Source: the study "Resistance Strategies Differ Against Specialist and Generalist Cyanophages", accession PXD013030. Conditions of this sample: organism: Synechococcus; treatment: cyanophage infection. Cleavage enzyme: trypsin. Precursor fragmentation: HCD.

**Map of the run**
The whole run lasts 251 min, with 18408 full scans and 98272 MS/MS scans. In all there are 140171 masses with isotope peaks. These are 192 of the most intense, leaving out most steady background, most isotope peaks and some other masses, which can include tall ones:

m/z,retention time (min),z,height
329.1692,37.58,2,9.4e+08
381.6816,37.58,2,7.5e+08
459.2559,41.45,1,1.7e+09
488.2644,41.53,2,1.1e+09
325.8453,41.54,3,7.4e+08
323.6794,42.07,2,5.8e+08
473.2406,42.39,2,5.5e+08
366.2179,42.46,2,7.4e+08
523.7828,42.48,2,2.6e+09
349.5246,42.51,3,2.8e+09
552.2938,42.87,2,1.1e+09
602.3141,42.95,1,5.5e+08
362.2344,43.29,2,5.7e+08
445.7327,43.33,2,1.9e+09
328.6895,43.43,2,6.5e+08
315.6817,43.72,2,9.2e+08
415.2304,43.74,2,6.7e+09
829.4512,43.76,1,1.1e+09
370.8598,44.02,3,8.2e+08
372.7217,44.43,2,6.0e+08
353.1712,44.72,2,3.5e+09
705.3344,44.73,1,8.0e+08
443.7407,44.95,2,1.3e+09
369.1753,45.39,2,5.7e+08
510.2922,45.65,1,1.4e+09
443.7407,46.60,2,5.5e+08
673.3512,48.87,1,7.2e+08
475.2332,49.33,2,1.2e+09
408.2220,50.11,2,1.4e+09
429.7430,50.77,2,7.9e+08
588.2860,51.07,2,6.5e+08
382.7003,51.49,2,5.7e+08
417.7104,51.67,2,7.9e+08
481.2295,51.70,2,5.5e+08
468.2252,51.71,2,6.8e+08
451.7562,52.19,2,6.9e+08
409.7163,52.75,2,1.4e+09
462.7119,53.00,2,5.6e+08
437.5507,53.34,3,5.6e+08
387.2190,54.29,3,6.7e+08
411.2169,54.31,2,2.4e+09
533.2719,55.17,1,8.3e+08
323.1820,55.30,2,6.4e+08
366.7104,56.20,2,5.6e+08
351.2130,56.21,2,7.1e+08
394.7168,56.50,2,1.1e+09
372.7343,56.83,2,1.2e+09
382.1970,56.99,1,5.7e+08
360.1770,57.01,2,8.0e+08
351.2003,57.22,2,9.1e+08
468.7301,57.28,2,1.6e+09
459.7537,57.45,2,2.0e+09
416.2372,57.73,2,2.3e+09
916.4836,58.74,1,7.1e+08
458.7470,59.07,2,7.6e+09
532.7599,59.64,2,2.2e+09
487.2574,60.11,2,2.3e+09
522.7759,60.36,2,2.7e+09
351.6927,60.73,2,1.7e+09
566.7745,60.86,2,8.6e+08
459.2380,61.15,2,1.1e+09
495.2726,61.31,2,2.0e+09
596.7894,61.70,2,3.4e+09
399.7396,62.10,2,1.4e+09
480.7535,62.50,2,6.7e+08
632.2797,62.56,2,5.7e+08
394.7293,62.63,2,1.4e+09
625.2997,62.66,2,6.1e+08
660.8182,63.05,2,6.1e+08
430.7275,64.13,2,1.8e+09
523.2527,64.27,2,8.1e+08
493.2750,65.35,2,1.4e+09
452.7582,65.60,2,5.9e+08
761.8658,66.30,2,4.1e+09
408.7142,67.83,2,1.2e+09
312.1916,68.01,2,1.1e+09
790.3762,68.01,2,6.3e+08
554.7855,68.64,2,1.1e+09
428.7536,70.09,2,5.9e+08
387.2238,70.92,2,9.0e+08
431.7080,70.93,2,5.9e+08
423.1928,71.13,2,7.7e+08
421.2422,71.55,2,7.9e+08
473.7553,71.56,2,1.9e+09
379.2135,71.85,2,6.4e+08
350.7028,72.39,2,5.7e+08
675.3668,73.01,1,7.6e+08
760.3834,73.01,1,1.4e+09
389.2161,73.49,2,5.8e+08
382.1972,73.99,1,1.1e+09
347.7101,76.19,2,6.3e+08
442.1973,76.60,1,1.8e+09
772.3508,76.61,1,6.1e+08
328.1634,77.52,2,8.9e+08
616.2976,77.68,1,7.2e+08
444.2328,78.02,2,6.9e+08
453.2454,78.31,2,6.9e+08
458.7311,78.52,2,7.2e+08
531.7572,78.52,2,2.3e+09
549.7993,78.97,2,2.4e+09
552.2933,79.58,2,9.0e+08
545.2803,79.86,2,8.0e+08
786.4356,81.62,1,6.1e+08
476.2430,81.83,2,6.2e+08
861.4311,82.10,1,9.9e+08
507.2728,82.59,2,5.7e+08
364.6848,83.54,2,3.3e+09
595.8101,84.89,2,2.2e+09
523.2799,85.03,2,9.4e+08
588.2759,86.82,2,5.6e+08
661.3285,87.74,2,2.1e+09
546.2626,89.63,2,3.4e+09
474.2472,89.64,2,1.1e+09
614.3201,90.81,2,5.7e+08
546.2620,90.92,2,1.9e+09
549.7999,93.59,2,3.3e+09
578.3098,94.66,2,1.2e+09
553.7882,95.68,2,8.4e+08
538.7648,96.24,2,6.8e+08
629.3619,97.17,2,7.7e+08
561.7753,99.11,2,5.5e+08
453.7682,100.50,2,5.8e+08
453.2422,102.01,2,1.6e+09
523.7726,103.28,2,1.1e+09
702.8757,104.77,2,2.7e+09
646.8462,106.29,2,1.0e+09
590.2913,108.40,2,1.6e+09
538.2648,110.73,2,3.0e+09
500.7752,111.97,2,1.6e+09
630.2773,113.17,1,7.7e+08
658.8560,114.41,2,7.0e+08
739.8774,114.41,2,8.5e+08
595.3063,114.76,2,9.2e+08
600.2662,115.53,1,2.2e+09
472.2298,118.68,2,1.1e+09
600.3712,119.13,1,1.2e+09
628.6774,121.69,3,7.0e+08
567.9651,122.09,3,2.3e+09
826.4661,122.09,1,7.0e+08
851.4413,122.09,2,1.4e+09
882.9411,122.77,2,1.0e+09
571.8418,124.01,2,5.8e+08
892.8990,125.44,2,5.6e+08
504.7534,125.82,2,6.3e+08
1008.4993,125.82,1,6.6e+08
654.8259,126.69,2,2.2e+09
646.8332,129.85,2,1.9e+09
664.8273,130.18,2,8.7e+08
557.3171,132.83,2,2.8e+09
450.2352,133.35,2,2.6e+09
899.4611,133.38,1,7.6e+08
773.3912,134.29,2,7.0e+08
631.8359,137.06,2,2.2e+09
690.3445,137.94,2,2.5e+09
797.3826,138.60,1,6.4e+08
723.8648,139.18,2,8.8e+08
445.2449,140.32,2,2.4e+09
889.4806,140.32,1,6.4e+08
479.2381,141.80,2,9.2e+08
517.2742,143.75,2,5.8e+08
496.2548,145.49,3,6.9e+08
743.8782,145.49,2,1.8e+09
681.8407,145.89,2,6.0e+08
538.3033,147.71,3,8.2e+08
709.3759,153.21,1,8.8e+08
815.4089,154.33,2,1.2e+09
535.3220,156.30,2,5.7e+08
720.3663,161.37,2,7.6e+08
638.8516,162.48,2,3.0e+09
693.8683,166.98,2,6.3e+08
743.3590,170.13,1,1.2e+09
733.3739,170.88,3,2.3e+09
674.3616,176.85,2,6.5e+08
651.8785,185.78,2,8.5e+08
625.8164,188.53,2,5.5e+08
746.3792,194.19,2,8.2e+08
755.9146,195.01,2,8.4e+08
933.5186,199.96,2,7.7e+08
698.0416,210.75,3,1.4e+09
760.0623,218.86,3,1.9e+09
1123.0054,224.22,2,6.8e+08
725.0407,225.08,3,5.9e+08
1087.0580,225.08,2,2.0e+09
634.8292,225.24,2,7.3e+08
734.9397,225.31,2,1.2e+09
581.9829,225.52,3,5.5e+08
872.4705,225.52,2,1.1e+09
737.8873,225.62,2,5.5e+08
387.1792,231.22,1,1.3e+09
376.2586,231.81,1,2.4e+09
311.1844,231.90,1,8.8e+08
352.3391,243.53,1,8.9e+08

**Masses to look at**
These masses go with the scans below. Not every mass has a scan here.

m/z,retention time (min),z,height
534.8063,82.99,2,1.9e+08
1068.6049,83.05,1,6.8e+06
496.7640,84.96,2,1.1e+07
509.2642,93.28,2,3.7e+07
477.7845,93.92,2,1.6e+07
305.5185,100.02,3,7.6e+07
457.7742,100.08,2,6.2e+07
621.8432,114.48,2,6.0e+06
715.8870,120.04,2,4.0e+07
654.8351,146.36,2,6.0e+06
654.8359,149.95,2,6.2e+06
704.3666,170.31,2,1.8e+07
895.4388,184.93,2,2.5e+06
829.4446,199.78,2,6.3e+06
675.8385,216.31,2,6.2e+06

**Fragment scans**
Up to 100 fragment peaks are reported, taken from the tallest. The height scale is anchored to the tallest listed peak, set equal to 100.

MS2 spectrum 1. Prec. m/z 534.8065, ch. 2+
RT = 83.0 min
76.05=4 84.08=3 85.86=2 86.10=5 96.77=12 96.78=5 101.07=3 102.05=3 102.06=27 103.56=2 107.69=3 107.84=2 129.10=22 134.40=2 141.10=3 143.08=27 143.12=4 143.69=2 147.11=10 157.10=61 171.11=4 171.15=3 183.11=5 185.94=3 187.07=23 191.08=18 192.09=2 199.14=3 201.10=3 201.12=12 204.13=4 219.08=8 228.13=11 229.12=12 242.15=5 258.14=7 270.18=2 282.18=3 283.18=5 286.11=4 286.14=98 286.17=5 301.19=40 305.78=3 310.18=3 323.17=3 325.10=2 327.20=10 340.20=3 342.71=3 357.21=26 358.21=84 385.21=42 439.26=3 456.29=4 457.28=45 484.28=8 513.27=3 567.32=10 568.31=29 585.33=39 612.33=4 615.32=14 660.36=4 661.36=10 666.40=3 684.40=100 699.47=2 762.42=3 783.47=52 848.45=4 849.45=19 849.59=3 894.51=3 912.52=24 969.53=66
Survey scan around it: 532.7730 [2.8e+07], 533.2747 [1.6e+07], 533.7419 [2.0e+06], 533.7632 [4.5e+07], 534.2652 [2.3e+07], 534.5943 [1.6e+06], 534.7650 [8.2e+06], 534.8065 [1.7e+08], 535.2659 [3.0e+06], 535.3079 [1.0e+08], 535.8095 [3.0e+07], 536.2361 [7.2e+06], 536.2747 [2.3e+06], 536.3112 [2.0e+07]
Peptide: VGEVVQVGPGK (99%)
Annotated peaks: 84.08 imm(K-NH3); 101.07 imm(Q); 102.06 imm(E); 129.10 a2; 147.11 y1; 157.10 b2; 171.15 internal-VV-CO; 187.07 internal-GE; 199.14 internal-VV; 201.12 internal-EV-CO; 204.13 y2; 228.13 internal-VQ; 229.12 internal-EV; 258.14 a3; 283.18 y3-H2O; 286.14 b3; 301.19 y3; 327.20 internal-VVQ; 340.20 y4-H2O; 342.71 y7++; 357.21 a4; 358.21 y4; 385.21 b4; 457.28 y5; 484.28 b5; 568.31 y6-NH3; 585.33 y6; 612.33 b6; 684.40 y7; 783.47 y8; 848.45 b9-NH3; 894.51 y9-H2O; 912.52 y9; 969.53 y10

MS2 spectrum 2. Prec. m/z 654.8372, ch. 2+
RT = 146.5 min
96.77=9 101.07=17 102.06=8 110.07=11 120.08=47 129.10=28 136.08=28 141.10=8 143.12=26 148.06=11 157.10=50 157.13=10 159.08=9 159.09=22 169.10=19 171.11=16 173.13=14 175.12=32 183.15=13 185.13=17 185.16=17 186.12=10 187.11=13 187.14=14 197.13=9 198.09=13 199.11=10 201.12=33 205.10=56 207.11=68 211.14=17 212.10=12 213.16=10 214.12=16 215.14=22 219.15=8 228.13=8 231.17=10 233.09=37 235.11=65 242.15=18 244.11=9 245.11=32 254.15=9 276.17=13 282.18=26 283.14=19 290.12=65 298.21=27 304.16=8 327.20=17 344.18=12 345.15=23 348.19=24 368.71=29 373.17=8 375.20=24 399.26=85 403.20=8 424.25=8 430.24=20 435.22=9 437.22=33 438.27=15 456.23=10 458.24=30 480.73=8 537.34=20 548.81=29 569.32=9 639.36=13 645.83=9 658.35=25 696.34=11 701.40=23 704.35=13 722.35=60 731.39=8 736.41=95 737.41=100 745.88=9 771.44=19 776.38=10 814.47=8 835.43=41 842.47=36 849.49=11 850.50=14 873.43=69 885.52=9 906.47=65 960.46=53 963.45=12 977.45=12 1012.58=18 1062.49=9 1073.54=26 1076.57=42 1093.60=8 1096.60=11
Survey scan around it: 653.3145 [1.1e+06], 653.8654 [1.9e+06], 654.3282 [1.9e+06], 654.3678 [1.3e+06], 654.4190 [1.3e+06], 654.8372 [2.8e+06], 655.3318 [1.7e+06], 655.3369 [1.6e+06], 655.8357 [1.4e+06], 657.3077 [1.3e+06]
Peptide: TMGIALGM[Oxidation]IETR (99%)
Annotated peaks: 102.06 imm(E); 175.12 y1; 205.10 a2; 233.09 b2; 276.17 y2; 290.12 b3; 375.20 a4; 403.20 b4; 456.23 b5-H2O; 569.32 b6-H2O; 645.83 p-H2O++; 658.35 y6-CH4SO; 722.35 y6; 771.44 y7-CH4SO; 835.43 y7; 842.47 y8-CH4SO; 906.47 y8; 1012.58 y10-CH4SO; 1076.57 y10

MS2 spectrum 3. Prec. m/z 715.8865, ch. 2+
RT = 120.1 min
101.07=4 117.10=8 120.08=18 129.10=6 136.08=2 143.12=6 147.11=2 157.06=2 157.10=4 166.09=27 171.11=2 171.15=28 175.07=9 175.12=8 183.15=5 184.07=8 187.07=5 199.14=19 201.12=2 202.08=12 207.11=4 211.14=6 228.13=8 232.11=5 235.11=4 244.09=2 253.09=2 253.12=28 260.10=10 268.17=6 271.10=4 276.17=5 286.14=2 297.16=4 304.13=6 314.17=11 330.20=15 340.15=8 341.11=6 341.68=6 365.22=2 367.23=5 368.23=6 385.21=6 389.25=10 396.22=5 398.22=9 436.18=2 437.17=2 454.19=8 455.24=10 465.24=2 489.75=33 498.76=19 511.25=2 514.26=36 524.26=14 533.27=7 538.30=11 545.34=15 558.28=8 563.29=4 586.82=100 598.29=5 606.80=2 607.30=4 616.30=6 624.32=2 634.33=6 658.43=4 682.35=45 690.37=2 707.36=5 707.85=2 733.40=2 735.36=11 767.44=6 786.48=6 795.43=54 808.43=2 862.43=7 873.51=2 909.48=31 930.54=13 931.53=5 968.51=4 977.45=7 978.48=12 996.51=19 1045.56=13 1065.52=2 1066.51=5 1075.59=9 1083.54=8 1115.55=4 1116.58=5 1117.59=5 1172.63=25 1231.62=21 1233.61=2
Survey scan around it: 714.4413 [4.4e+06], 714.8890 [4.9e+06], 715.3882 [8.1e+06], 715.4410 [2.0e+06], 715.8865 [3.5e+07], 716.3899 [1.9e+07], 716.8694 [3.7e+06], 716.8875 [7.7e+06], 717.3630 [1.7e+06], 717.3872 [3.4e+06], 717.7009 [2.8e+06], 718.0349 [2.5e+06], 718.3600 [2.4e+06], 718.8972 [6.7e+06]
Peptide: VVDADGTQLGVISR selected as M+1 (75%) or another sequence or form (25%)
Annotated peaks: 101.07 imm(Q); 171.15 a2; 175.12 y1; 199.14 b2; 314.17 b3; 385.21 b4; 607.30 y12-H2O++; 873.51 y8; 930.54 y9; 1045.56 y10; 1116.58 y11; 1117.59 y11 M+1; 1231.62 y12

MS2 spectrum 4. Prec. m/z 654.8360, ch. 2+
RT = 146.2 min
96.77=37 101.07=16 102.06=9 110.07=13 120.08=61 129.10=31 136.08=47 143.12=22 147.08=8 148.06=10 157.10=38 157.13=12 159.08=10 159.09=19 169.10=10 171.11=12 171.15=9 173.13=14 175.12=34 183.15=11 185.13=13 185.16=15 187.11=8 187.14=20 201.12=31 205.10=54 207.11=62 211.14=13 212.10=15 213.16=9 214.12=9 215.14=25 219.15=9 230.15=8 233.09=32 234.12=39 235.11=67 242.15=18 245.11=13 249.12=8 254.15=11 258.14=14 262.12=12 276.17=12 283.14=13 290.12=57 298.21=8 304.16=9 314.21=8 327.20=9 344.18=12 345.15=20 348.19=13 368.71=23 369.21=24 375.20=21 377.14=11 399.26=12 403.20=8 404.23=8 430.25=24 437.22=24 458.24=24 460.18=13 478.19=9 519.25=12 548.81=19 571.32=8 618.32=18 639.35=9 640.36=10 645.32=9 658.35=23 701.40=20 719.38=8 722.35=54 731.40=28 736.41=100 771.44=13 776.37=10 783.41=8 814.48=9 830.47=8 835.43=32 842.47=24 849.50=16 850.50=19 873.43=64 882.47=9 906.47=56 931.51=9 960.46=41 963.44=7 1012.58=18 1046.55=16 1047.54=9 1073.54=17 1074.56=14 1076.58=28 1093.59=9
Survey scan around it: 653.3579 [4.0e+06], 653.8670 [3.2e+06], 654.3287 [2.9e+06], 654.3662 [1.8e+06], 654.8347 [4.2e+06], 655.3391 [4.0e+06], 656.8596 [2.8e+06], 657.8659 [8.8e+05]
The same precursor as scan 2 and at about the same time. Recurring here: that scan's b3, b4, y1, y2, y6, y7, y8 and y10.
Peptide: TMGIALGM[Oxidation]IETR (99%)
Annotated peaks: 102.06 imm(E); 175.12 y1; 205.10 a2; 233.09 b2; 262.12 a3; 276.17 y2; 290.12 b3; 375.20 a4; 403.20 b4; 658.35 y6-CH4SO; 722.35 y6; 771.44 y7-CH4SO; 835.43 y7; 842.47 y8-CH4SO; 906.47 y8; 1012.58 y10-CH4SO; 1076.58 y10

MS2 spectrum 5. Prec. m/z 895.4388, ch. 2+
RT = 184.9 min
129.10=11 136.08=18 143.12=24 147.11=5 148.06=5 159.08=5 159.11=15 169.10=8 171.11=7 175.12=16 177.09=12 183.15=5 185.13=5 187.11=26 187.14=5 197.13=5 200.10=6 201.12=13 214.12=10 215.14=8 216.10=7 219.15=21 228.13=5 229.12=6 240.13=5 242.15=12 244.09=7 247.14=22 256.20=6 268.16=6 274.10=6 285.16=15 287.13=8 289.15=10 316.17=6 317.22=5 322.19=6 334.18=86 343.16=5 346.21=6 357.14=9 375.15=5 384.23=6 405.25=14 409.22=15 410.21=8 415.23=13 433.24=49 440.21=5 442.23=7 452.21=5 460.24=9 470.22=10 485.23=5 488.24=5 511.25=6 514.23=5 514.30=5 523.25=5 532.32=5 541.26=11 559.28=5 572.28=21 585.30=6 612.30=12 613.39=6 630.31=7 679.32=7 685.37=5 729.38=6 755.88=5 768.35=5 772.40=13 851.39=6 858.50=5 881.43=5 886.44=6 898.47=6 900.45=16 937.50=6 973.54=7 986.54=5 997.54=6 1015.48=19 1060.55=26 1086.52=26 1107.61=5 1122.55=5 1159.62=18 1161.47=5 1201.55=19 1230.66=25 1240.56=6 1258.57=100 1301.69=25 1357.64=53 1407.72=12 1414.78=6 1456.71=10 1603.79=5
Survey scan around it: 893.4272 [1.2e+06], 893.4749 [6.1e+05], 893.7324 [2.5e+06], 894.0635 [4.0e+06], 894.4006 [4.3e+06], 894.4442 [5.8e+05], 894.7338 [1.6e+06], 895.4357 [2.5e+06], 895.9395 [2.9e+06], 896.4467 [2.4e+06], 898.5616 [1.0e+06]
Peptide: SVFVVGDADQSIYSFR (99%)
Annotated peaks: 136.08 imm(Y); 159.11 a2; 169.10 b2-H2O; 175.12 y1; 187.11 b2; 201.12 internal-SI; 216.10 internal-QS; 219.15 internal-VF-CO; 244.09 internal-DQ; 247.14 internal-VF; 316.17 b3-H2O; 322.19 y2; 334.18 b3; 343.16 internal-VGDA; 346.21 internal-VFV; 405.25 a4; 409.22 y3; 415.23 b4-H2O; 433.24 b4; 511.25 internal-IYSF; 514.30 b5-H2O; 532.32 b5; 572.28 y4; 679.32 y12++; 772.40 y6; 886.44 p-H2O++; 900.45 y7; 1015.48 y8; 1086.52 y9; 1201.55 y10; 1240.56 y11-H2O; 1258.57 y11; 1357.64 y12; 1456.71 y13

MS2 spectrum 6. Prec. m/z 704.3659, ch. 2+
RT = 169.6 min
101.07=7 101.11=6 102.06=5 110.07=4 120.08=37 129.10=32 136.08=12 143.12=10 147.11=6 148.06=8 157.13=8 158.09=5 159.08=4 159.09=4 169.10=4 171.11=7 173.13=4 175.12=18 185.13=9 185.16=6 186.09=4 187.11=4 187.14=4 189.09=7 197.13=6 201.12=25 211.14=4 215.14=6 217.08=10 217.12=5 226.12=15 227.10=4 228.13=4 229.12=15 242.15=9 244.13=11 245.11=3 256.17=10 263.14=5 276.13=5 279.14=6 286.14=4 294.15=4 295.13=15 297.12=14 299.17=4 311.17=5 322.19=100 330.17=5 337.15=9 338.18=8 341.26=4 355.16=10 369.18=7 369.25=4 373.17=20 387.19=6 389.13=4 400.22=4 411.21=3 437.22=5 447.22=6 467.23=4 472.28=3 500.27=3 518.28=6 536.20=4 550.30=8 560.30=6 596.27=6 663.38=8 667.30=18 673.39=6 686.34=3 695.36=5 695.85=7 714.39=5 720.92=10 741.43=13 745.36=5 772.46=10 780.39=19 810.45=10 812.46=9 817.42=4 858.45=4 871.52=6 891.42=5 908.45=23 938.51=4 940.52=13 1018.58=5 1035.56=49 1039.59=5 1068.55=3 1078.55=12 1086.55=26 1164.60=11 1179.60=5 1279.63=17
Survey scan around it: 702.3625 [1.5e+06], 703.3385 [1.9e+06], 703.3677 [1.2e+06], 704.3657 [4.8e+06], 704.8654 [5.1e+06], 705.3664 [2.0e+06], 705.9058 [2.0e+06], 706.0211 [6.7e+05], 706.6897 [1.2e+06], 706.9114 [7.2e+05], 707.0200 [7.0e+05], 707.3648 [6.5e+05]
Peptide: DLTGLQIAEEYR (45%) or DITGLQIAEEYR (45%)
I/L variants: identical fragment masses.
Annotated peaks for the first candidate: 101.07 imm(Q); 102.06 imm(E); 136.08 imm(Y); 158.09 y1-NH3; 175.12 y1; 201.12 a2; 229.12 b2; 299.17 internal-GLQ; 330.17 b3; 338.18 y2; 369.18 b4-H2O; 387.19 b4; 400.22 internal-TGLQ; 467.23 y3; 500.27 b5; 596.27 y4; 667.30 y5; 695.85 p-NH3++; 780.39 y6; 891.42 y7-NH3; 908.45 y7; 1078.55 y9; 1179.60 y10

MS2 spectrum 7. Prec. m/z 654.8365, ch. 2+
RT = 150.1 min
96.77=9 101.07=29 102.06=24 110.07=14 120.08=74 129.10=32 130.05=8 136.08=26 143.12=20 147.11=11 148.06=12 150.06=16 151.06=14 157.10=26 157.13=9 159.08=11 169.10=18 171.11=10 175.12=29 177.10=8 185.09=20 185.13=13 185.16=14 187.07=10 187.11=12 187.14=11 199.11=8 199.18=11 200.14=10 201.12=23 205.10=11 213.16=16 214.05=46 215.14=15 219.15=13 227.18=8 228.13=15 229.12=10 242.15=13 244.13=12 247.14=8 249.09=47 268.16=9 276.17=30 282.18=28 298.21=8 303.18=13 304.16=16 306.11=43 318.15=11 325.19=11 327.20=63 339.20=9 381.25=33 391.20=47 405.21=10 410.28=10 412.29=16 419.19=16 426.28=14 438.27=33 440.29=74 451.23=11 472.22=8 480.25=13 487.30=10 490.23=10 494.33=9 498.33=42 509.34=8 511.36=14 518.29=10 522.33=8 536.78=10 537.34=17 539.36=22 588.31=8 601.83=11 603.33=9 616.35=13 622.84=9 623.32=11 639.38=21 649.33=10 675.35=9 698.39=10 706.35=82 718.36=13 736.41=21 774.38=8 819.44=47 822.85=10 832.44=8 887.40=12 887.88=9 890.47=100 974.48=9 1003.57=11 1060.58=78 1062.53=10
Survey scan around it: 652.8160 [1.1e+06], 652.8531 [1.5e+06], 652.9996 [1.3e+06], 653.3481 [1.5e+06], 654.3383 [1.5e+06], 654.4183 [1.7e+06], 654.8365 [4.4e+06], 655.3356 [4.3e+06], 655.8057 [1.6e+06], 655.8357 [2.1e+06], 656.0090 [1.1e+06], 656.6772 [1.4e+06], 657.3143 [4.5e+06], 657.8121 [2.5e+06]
Peptide: TM[Oxidation]GIALGMIETR (99%)
Annotated peaks: 102.06 imm(E); 175.12 y1; 185.09 b2-CH4SO; 242.15 internal-GIA; 249.09 b2; 276.17 y2; 298.21 internal-IAL; 306.11 b3; 318.15 internal-M[Oxidation]GI; 391.20 a4; 405.21 y3; 419.19 b4; 472.22 b5-H2O; 490.23 b5; 518.29 y4; 622.84 p-CH4SO++; 649.33 y5; 706.35 y6; 819.44 y7; 890.47 y8; 1003.57 y9; 1060.58 y10

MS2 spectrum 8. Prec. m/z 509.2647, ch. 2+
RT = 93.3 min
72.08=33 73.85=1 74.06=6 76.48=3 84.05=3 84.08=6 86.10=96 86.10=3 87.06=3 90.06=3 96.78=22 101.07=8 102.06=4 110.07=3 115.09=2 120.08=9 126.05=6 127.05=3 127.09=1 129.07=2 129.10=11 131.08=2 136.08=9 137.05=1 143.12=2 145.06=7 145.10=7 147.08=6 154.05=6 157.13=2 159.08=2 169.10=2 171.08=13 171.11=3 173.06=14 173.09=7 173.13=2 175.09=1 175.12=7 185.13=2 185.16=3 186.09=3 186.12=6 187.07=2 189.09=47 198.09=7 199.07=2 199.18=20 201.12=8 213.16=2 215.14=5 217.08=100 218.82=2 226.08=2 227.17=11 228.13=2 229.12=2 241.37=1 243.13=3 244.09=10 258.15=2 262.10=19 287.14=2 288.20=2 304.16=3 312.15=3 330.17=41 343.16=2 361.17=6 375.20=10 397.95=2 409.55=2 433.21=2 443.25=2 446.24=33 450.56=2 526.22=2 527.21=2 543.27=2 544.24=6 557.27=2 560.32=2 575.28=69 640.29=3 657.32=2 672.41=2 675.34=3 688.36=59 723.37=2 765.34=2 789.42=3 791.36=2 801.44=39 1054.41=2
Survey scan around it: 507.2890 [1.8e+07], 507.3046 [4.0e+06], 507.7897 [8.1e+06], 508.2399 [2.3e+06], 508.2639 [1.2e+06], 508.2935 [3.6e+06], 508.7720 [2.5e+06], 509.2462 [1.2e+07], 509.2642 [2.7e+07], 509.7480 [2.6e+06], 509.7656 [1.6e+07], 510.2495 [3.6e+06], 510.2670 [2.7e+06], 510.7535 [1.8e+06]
Peptide: ESLIAEAER (60%) or ESLIEAAER (5%) or another sequence or form (35%)
Two adjacent residues could be the other way round.
Annotated peaks for the first candidate: 84.05 imm(E-H2O); 86.10 imm(L/I); 102.06 a1; 157.13 internal-IA-CO; 173.13 internal-SL-CO; 175.12 y1; 185.13 internal-IA; 189.09 a2; 199.07 b2-H2O; 199.18 internal-LI-CO; 201.12 internal-SL; 217.08 b2; 227.17 internal-LI; 287.14 y2-NH3; 304.16 y2; 312.15 b3-H2O; 330.17 b3; 375.20 y3; 443.25 b4; 557.27 y5-H2O; 575.28 y5; 688.36 y6; 801.44 y7

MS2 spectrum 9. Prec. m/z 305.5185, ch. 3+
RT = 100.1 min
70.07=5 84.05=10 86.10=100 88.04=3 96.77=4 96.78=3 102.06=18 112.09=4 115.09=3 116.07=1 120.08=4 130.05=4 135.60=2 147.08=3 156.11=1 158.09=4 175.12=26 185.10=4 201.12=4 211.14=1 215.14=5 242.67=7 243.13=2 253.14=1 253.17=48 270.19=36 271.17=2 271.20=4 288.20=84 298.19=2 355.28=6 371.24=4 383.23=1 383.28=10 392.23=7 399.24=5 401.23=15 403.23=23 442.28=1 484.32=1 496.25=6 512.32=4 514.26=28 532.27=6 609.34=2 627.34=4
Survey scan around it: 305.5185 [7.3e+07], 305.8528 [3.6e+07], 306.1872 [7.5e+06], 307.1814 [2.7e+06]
Peptide: RLLEDLR (98%)
Annotated peaks: 84.05 imm(E-H2O); 86.10 imm(L/I); 88.04 imm(D); 102.06 imm(E); 112.09 imm(R-NH3); 135.60 b2++; 158.09 y1-NH3; 175.12 y1; 215.14 internal-LE-CO; 243.13 internal-LE; 253.17 b2-NH3; 270.19 b2; 288.20 y2; 355.28 a3; 383.28 b3; 403.23 y3; 484.32 a4; 512.32 b4; 514.26 y4-H2O; 532.27 y4; 609.34 b5-H2O; 627.34 b5

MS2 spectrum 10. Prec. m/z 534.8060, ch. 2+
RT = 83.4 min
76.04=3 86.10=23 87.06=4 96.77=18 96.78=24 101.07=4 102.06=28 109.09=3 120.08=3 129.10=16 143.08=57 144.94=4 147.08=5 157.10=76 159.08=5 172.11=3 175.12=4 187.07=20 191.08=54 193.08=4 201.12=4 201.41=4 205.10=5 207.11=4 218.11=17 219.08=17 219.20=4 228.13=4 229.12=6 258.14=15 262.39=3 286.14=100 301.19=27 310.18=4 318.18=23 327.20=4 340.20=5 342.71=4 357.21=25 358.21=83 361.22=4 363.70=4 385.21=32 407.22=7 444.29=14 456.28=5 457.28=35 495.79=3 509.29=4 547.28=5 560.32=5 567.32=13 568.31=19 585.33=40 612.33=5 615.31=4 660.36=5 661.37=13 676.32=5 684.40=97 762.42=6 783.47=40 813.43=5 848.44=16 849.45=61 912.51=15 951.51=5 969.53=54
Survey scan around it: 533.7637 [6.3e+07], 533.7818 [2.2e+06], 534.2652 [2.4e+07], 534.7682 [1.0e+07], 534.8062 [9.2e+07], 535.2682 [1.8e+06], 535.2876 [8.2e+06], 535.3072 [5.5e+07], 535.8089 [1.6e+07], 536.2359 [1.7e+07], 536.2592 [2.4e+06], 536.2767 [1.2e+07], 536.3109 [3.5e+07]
Same precursor as scan 1 and at about the same time. Recurring here: scan 1's y4, y5, y6, y7, y7++, y8, y9 and y10.
Peptide: VGEVVQVGPGK (99%)
Annotated peaks: 101.07 imm(Q); 102.06 imm(E); 129.10 a2; 157.10 b2; 159.08 internal-GE-CO; 187.07 internal-GE; 201.12 internal-EV-CO; 228.13 internal-VQ; 229.12 internal-EV; 258.14 a3; 286.14 b3; 301.19 y3; 327.20 internal-VVQ; 340.20 y4-H2O; 342.71 y7++; 357.21 a4; 358.21 y4; 385.21 b4; 457.28 y5; 568.31 y6-NH3; 585.33 y6; 612.33 b6; 684.40 y7; 783.47 y8; 912.51 y9; 969.53 y10

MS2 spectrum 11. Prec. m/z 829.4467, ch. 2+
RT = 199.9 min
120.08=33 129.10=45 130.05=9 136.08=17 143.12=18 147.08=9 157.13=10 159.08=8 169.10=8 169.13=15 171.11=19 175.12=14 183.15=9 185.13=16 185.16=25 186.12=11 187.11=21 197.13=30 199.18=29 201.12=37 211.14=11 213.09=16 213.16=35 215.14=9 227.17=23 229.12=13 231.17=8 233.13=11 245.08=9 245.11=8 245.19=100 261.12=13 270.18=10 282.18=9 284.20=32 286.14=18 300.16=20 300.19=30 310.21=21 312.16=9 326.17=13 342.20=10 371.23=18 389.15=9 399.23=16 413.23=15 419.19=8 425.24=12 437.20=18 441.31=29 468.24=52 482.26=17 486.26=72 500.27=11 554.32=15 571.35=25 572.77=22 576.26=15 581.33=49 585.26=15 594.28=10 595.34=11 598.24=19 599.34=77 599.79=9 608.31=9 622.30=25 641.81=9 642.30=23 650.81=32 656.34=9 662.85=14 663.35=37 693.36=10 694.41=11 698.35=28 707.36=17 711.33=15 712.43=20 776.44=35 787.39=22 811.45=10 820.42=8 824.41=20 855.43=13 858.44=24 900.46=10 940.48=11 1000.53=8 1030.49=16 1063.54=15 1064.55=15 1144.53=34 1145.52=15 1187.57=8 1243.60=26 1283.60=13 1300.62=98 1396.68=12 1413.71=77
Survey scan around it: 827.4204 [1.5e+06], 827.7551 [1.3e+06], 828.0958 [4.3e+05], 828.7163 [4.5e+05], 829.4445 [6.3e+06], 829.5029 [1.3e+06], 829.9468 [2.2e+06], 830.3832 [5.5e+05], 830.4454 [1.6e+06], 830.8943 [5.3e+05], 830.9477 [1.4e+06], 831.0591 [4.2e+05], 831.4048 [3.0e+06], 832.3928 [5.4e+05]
Peptide: KLLDEGMAGDNVGLLL (99%)
Annotated peaks: 227.17 y2-H2O; 245.19 y2; 270.18 internal-VGL; 284.20 internal-GLL; 342.20 internal-LLD; 571.35 a5; 572.77 b11++; 581.33 b5-H2O; 599.34 b5; 622.30 b12++; 641.81 b13-H2O++; 642.30 b13-NH3++; 650.81 b13++; 698.35 b14-H2O++; 707.36 b14++; 787.39 b7; 858.44 b8; 1030.49 b10; 1144.53 b11; 1243.60 b12; 1283.60 b13-NH3; 1300.62 b13; 1396.68 b14-NH3; 1413.71 b14

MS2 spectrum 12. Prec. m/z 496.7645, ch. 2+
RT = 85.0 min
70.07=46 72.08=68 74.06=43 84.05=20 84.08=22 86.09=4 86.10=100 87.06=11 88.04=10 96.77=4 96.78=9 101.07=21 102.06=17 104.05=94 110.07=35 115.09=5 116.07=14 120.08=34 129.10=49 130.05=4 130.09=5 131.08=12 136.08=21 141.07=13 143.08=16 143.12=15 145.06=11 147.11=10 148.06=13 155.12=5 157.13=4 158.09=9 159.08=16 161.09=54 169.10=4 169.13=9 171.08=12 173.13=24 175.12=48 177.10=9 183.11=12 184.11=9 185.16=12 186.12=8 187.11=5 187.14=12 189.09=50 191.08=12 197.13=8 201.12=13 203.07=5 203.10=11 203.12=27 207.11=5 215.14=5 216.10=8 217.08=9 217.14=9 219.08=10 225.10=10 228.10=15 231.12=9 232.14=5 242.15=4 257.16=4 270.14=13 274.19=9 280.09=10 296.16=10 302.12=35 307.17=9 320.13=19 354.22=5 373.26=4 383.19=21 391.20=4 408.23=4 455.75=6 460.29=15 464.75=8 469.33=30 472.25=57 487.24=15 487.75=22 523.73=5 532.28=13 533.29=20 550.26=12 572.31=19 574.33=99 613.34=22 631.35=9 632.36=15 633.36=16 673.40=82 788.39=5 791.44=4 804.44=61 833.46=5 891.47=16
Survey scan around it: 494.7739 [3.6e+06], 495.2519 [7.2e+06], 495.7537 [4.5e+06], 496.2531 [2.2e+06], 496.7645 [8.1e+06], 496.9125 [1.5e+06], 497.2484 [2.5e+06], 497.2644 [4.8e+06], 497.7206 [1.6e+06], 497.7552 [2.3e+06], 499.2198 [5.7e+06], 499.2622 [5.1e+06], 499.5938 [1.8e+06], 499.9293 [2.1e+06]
Peptide: TSMVNSVVR (99%)
Annotated peaks: 72.08 imm(V); 74.06 a1; 87.06 imm(N); 104.05 imm(M); 158.09 y1-NH3; 161.09 a2; 171.08 b2-H2O; 175.12 y1; 189.09 b2; 257.16 y2-NH3; 274.19 y2; 302.12 b3-H2O; 320.13 b3; 373.26 y3; 574.33 y5; 673.40 y6; 804.44 y7; 891.47 y8

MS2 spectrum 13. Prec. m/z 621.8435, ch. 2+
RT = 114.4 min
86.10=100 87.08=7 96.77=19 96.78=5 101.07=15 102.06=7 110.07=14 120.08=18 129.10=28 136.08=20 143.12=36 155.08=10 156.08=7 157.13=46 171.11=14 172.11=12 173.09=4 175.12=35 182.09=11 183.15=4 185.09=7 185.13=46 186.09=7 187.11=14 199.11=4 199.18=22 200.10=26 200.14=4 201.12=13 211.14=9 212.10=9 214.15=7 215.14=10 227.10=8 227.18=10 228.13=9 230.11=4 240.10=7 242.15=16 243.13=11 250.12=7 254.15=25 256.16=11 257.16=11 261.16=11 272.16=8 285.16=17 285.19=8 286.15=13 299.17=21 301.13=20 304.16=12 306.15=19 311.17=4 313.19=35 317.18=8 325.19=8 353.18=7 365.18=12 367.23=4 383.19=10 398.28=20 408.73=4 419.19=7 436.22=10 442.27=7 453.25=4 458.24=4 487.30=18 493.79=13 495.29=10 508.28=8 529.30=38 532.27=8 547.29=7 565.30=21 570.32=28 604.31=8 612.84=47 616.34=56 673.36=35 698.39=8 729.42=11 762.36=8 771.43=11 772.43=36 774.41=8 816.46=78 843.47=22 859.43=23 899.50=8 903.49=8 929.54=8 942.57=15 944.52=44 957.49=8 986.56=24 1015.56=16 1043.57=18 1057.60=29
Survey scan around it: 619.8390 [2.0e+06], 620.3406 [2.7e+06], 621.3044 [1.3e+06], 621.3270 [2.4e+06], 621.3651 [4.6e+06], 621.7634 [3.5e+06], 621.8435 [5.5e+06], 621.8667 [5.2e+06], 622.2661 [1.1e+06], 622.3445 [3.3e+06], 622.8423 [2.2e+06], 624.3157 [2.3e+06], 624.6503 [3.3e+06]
Peptide: QAVTAVADAIQR (99%)
Annotated peaks: 86.10 imm(L/I); 101.07 a1; 172.11 a2; 175.12 y1; 182.09 b2-H2O; 200.10 b2; 242.15 internal-AVA; 254.15 internal-AVT-H2O; 272.16 internal-AVT; 286.15 y2-NH3; 299.17 b3; 313.19 internal-AIQ; 383.19 b4-NH3; 453.25 b5-H2O; 487.30 y4; 570.32 b6; 612.84 p-H2O++; 673.36 y6; 772.43 y7; 843.47 y8; 944.52 y9

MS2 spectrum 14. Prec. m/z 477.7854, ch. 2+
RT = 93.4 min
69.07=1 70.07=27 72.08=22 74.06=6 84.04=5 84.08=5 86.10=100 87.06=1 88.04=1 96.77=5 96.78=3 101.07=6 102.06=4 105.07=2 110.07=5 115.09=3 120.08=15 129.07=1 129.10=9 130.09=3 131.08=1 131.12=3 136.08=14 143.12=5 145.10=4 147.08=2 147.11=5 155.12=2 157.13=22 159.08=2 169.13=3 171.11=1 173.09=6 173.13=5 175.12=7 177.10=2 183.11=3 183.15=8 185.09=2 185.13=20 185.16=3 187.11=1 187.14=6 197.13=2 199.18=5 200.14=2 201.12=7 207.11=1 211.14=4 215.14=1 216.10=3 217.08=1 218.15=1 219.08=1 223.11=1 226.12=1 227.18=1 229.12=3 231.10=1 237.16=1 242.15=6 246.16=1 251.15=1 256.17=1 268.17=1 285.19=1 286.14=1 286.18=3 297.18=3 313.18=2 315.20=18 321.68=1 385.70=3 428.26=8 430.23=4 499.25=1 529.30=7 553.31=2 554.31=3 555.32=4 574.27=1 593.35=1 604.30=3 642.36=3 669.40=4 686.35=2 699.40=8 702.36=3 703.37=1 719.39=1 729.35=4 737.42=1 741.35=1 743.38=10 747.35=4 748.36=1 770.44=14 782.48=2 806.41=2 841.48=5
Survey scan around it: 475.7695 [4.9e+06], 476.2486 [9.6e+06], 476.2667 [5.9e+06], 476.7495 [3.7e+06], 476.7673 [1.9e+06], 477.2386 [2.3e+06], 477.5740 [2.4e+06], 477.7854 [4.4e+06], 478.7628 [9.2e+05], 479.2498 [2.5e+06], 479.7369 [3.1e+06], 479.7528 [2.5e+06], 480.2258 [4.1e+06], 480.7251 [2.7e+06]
Peptide: LAAGIVDPAK (99%)
Annotated peaks: 70.07 imm(P); 72.08 imm(V); 84.08 imm(K-NH3); 86.10 imm(L/I); 88.04 imm(D); 101.07 internal-AG-CO; 129.07 internal-AG; 129.10 y1-H2O; 130.09 y1-NH3; 143.12 internal-GI-CO; 147.11 y1; 157.13 a2; 171.11 internal-GI; 185.13 b2; 200.14 y2-H2O; 201.12 y2-NH3; 218.15 y2; 242.15 internal-AGI; 256.17 b3; 285.19 a4; 313.18 b4; 315.20 y3; 430.23 y4; 529.30 y5; 699.40 y7; 737.42 b8; 770.44 y8; 841.48 y9

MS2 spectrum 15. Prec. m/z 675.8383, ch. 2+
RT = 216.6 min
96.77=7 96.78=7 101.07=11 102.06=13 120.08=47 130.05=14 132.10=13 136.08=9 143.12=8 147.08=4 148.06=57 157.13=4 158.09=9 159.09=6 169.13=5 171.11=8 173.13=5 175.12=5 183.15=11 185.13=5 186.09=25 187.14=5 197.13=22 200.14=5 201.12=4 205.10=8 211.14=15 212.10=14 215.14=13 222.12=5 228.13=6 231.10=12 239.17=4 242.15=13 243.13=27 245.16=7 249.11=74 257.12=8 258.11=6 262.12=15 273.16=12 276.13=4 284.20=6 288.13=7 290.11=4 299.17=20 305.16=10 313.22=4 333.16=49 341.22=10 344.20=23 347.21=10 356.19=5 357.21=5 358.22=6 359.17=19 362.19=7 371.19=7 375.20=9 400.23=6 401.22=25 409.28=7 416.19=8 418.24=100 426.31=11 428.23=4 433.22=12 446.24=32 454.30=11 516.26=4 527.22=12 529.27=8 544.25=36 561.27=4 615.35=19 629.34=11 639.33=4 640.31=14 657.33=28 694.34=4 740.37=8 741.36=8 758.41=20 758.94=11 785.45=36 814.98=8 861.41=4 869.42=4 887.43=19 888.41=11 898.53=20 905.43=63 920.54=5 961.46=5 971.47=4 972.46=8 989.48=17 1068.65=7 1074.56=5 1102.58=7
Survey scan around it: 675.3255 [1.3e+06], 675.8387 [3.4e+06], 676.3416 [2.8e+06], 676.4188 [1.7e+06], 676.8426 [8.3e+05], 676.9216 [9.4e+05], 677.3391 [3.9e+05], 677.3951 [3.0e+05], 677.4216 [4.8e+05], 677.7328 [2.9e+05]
Peptide: AGFGLPNFGQLTE (99%)
Annotated peaks: 101.07 a2; 102.06 imm(E); 120.08 imm(F); 130.05 y1-H2O; 148.06 y1; 231.10 y2-H2O; 249.11 y2; 262.12 internal-GFG; 276.13 b3; 299.17 internal-GQL; 305.16 a4; 333.16 b4; 359.17 internal-PNF; 362.19 y3; 375.20 internal-GFGL; 416.19 internal-PNFG; 418.24 a5; 428.23 b5-H2O; 446.24 b5; 544.25 internal-PNFGQ; 629.34 a7; 639.33 b7-H2O; 640.31 b7-NH3; 657.33 b7; 694.34 y6; 887.43 y8-H2O; 888.41 y8-NH3; 905.43 y8; 971.47 b10-H2O; 972.46 b10-NH3; 989.48 b10

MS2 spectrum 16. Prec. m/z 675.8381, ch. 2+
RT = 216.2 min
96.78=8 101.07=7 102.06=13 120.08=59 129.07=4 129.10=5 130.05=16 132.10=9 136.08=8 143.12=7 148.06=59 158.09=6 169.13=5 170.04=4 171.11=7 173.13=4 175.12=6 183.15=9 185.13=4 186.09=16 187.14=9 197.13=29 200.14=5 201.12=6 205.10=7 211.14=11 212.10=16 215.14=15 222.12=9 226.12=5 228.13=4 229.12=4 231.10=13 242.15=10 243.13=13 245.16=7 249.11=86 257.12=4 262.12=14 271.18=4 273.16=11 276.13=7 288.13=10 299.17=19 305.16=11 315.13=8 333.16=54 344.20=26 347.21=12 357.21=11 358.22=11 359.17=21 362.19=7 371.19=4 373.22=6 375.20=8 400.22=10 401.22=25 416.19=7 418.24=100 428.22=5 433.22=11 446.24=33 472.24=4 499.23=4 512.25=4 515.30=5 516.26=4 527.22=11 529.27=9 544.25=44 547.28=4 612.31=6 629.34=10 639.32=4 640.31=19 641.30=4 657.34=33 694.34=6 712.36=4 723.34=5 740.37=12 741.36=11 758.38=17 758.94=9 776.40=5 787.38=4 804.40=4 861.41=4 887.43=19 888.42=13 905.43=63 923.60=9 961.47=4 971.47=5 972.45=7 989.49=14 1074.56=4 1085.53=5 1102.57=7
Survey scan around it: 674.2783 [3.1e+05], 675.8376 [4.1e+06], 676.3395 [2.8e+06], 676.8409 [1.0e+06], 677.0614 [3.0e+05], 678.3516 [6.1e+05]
The same precursor as scan 15 and at about the same time. Recurring here: that scan's b5, b7, b10, y1, y2, y3, y6 and y8.
Peptide: AGFGLPNFGQLTE (99%)
Annotated peaks: 101.07 a2; 102.06 imm(E); 120.08 imm(F); 129.07 b2; 130.05 y1-H2O; 143.12 internal-GL-CO; 148.06 y1; 158.09 internal-GQ-CO; 171.11 internal-GL; 183.15 internal-LP-CO; 186.09 internal-GQ; 187.14 internal-LT-CO; 197.13 internal-LT-H2O; 205.10 internal-GF; 211.14 internal-LP; 212.10 internal-PN; 215.14 internal-LT; 231.10 y2-H2O; 242.15 internal-QL; 249.11 y2; 262.12 internal-NF; 276.13 b3; 299.17 internal-GQL; 305.16 a4; 333.16 b4; 359.17 internal-PNF; 362.19 y3; 375.20 internal-GFGL; 416.19 internal-PNFG; 418.24 a5; 428.22 b5-H2O; 446.24 b5; 472.24 y4-H2O; 544.25 internal-PNFGQ; 629.34 a7; 639.32 b7-H2O; 640.31 b7-NH3; 657.34 b7; 694.34 y6; 787.38 b8-NH3; 804.40 b8; 887.43 y8-H2O; 888.42 y8-NH3; 905.43 y8; 971.47 b10-H2O; 972.45 b10-NH3; 989.49 b10; 1085.53 b11-NH3; 1102.57 b11

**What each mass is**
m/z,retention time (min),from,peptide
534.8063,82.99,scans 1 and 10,VGEVVQVGPGK
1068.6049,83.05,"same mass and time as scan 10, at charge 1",VGEVVQVGPGK
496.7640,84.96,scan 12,TSMVNSVVR
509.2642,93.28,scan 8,ESLIAEAER (uncertain)
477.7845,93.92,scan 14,LAAGIVDPAK
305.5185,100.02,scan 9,RLLEDLR
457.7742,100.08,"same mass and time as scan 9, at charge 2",RLLEDLR
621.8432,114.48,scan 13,QAVTAVADAIQR
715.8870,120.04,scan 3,VVDADGTQLGVISR selected as M+1 (uncertain)
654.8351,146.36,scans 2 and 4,TMGIALGM[Oxidation]IETR
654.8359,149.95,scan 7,TM[Oxidation]GIALGMIETR
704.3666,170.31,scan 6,DLTGLQIAEEYR (I or L uncertain)
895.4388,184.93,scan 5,SVFVVGDADQSIYSFR
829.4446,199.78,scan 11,KLLDEGMAGDNVGLLL
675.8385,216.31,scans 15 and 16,AGFGLPNFGQLTE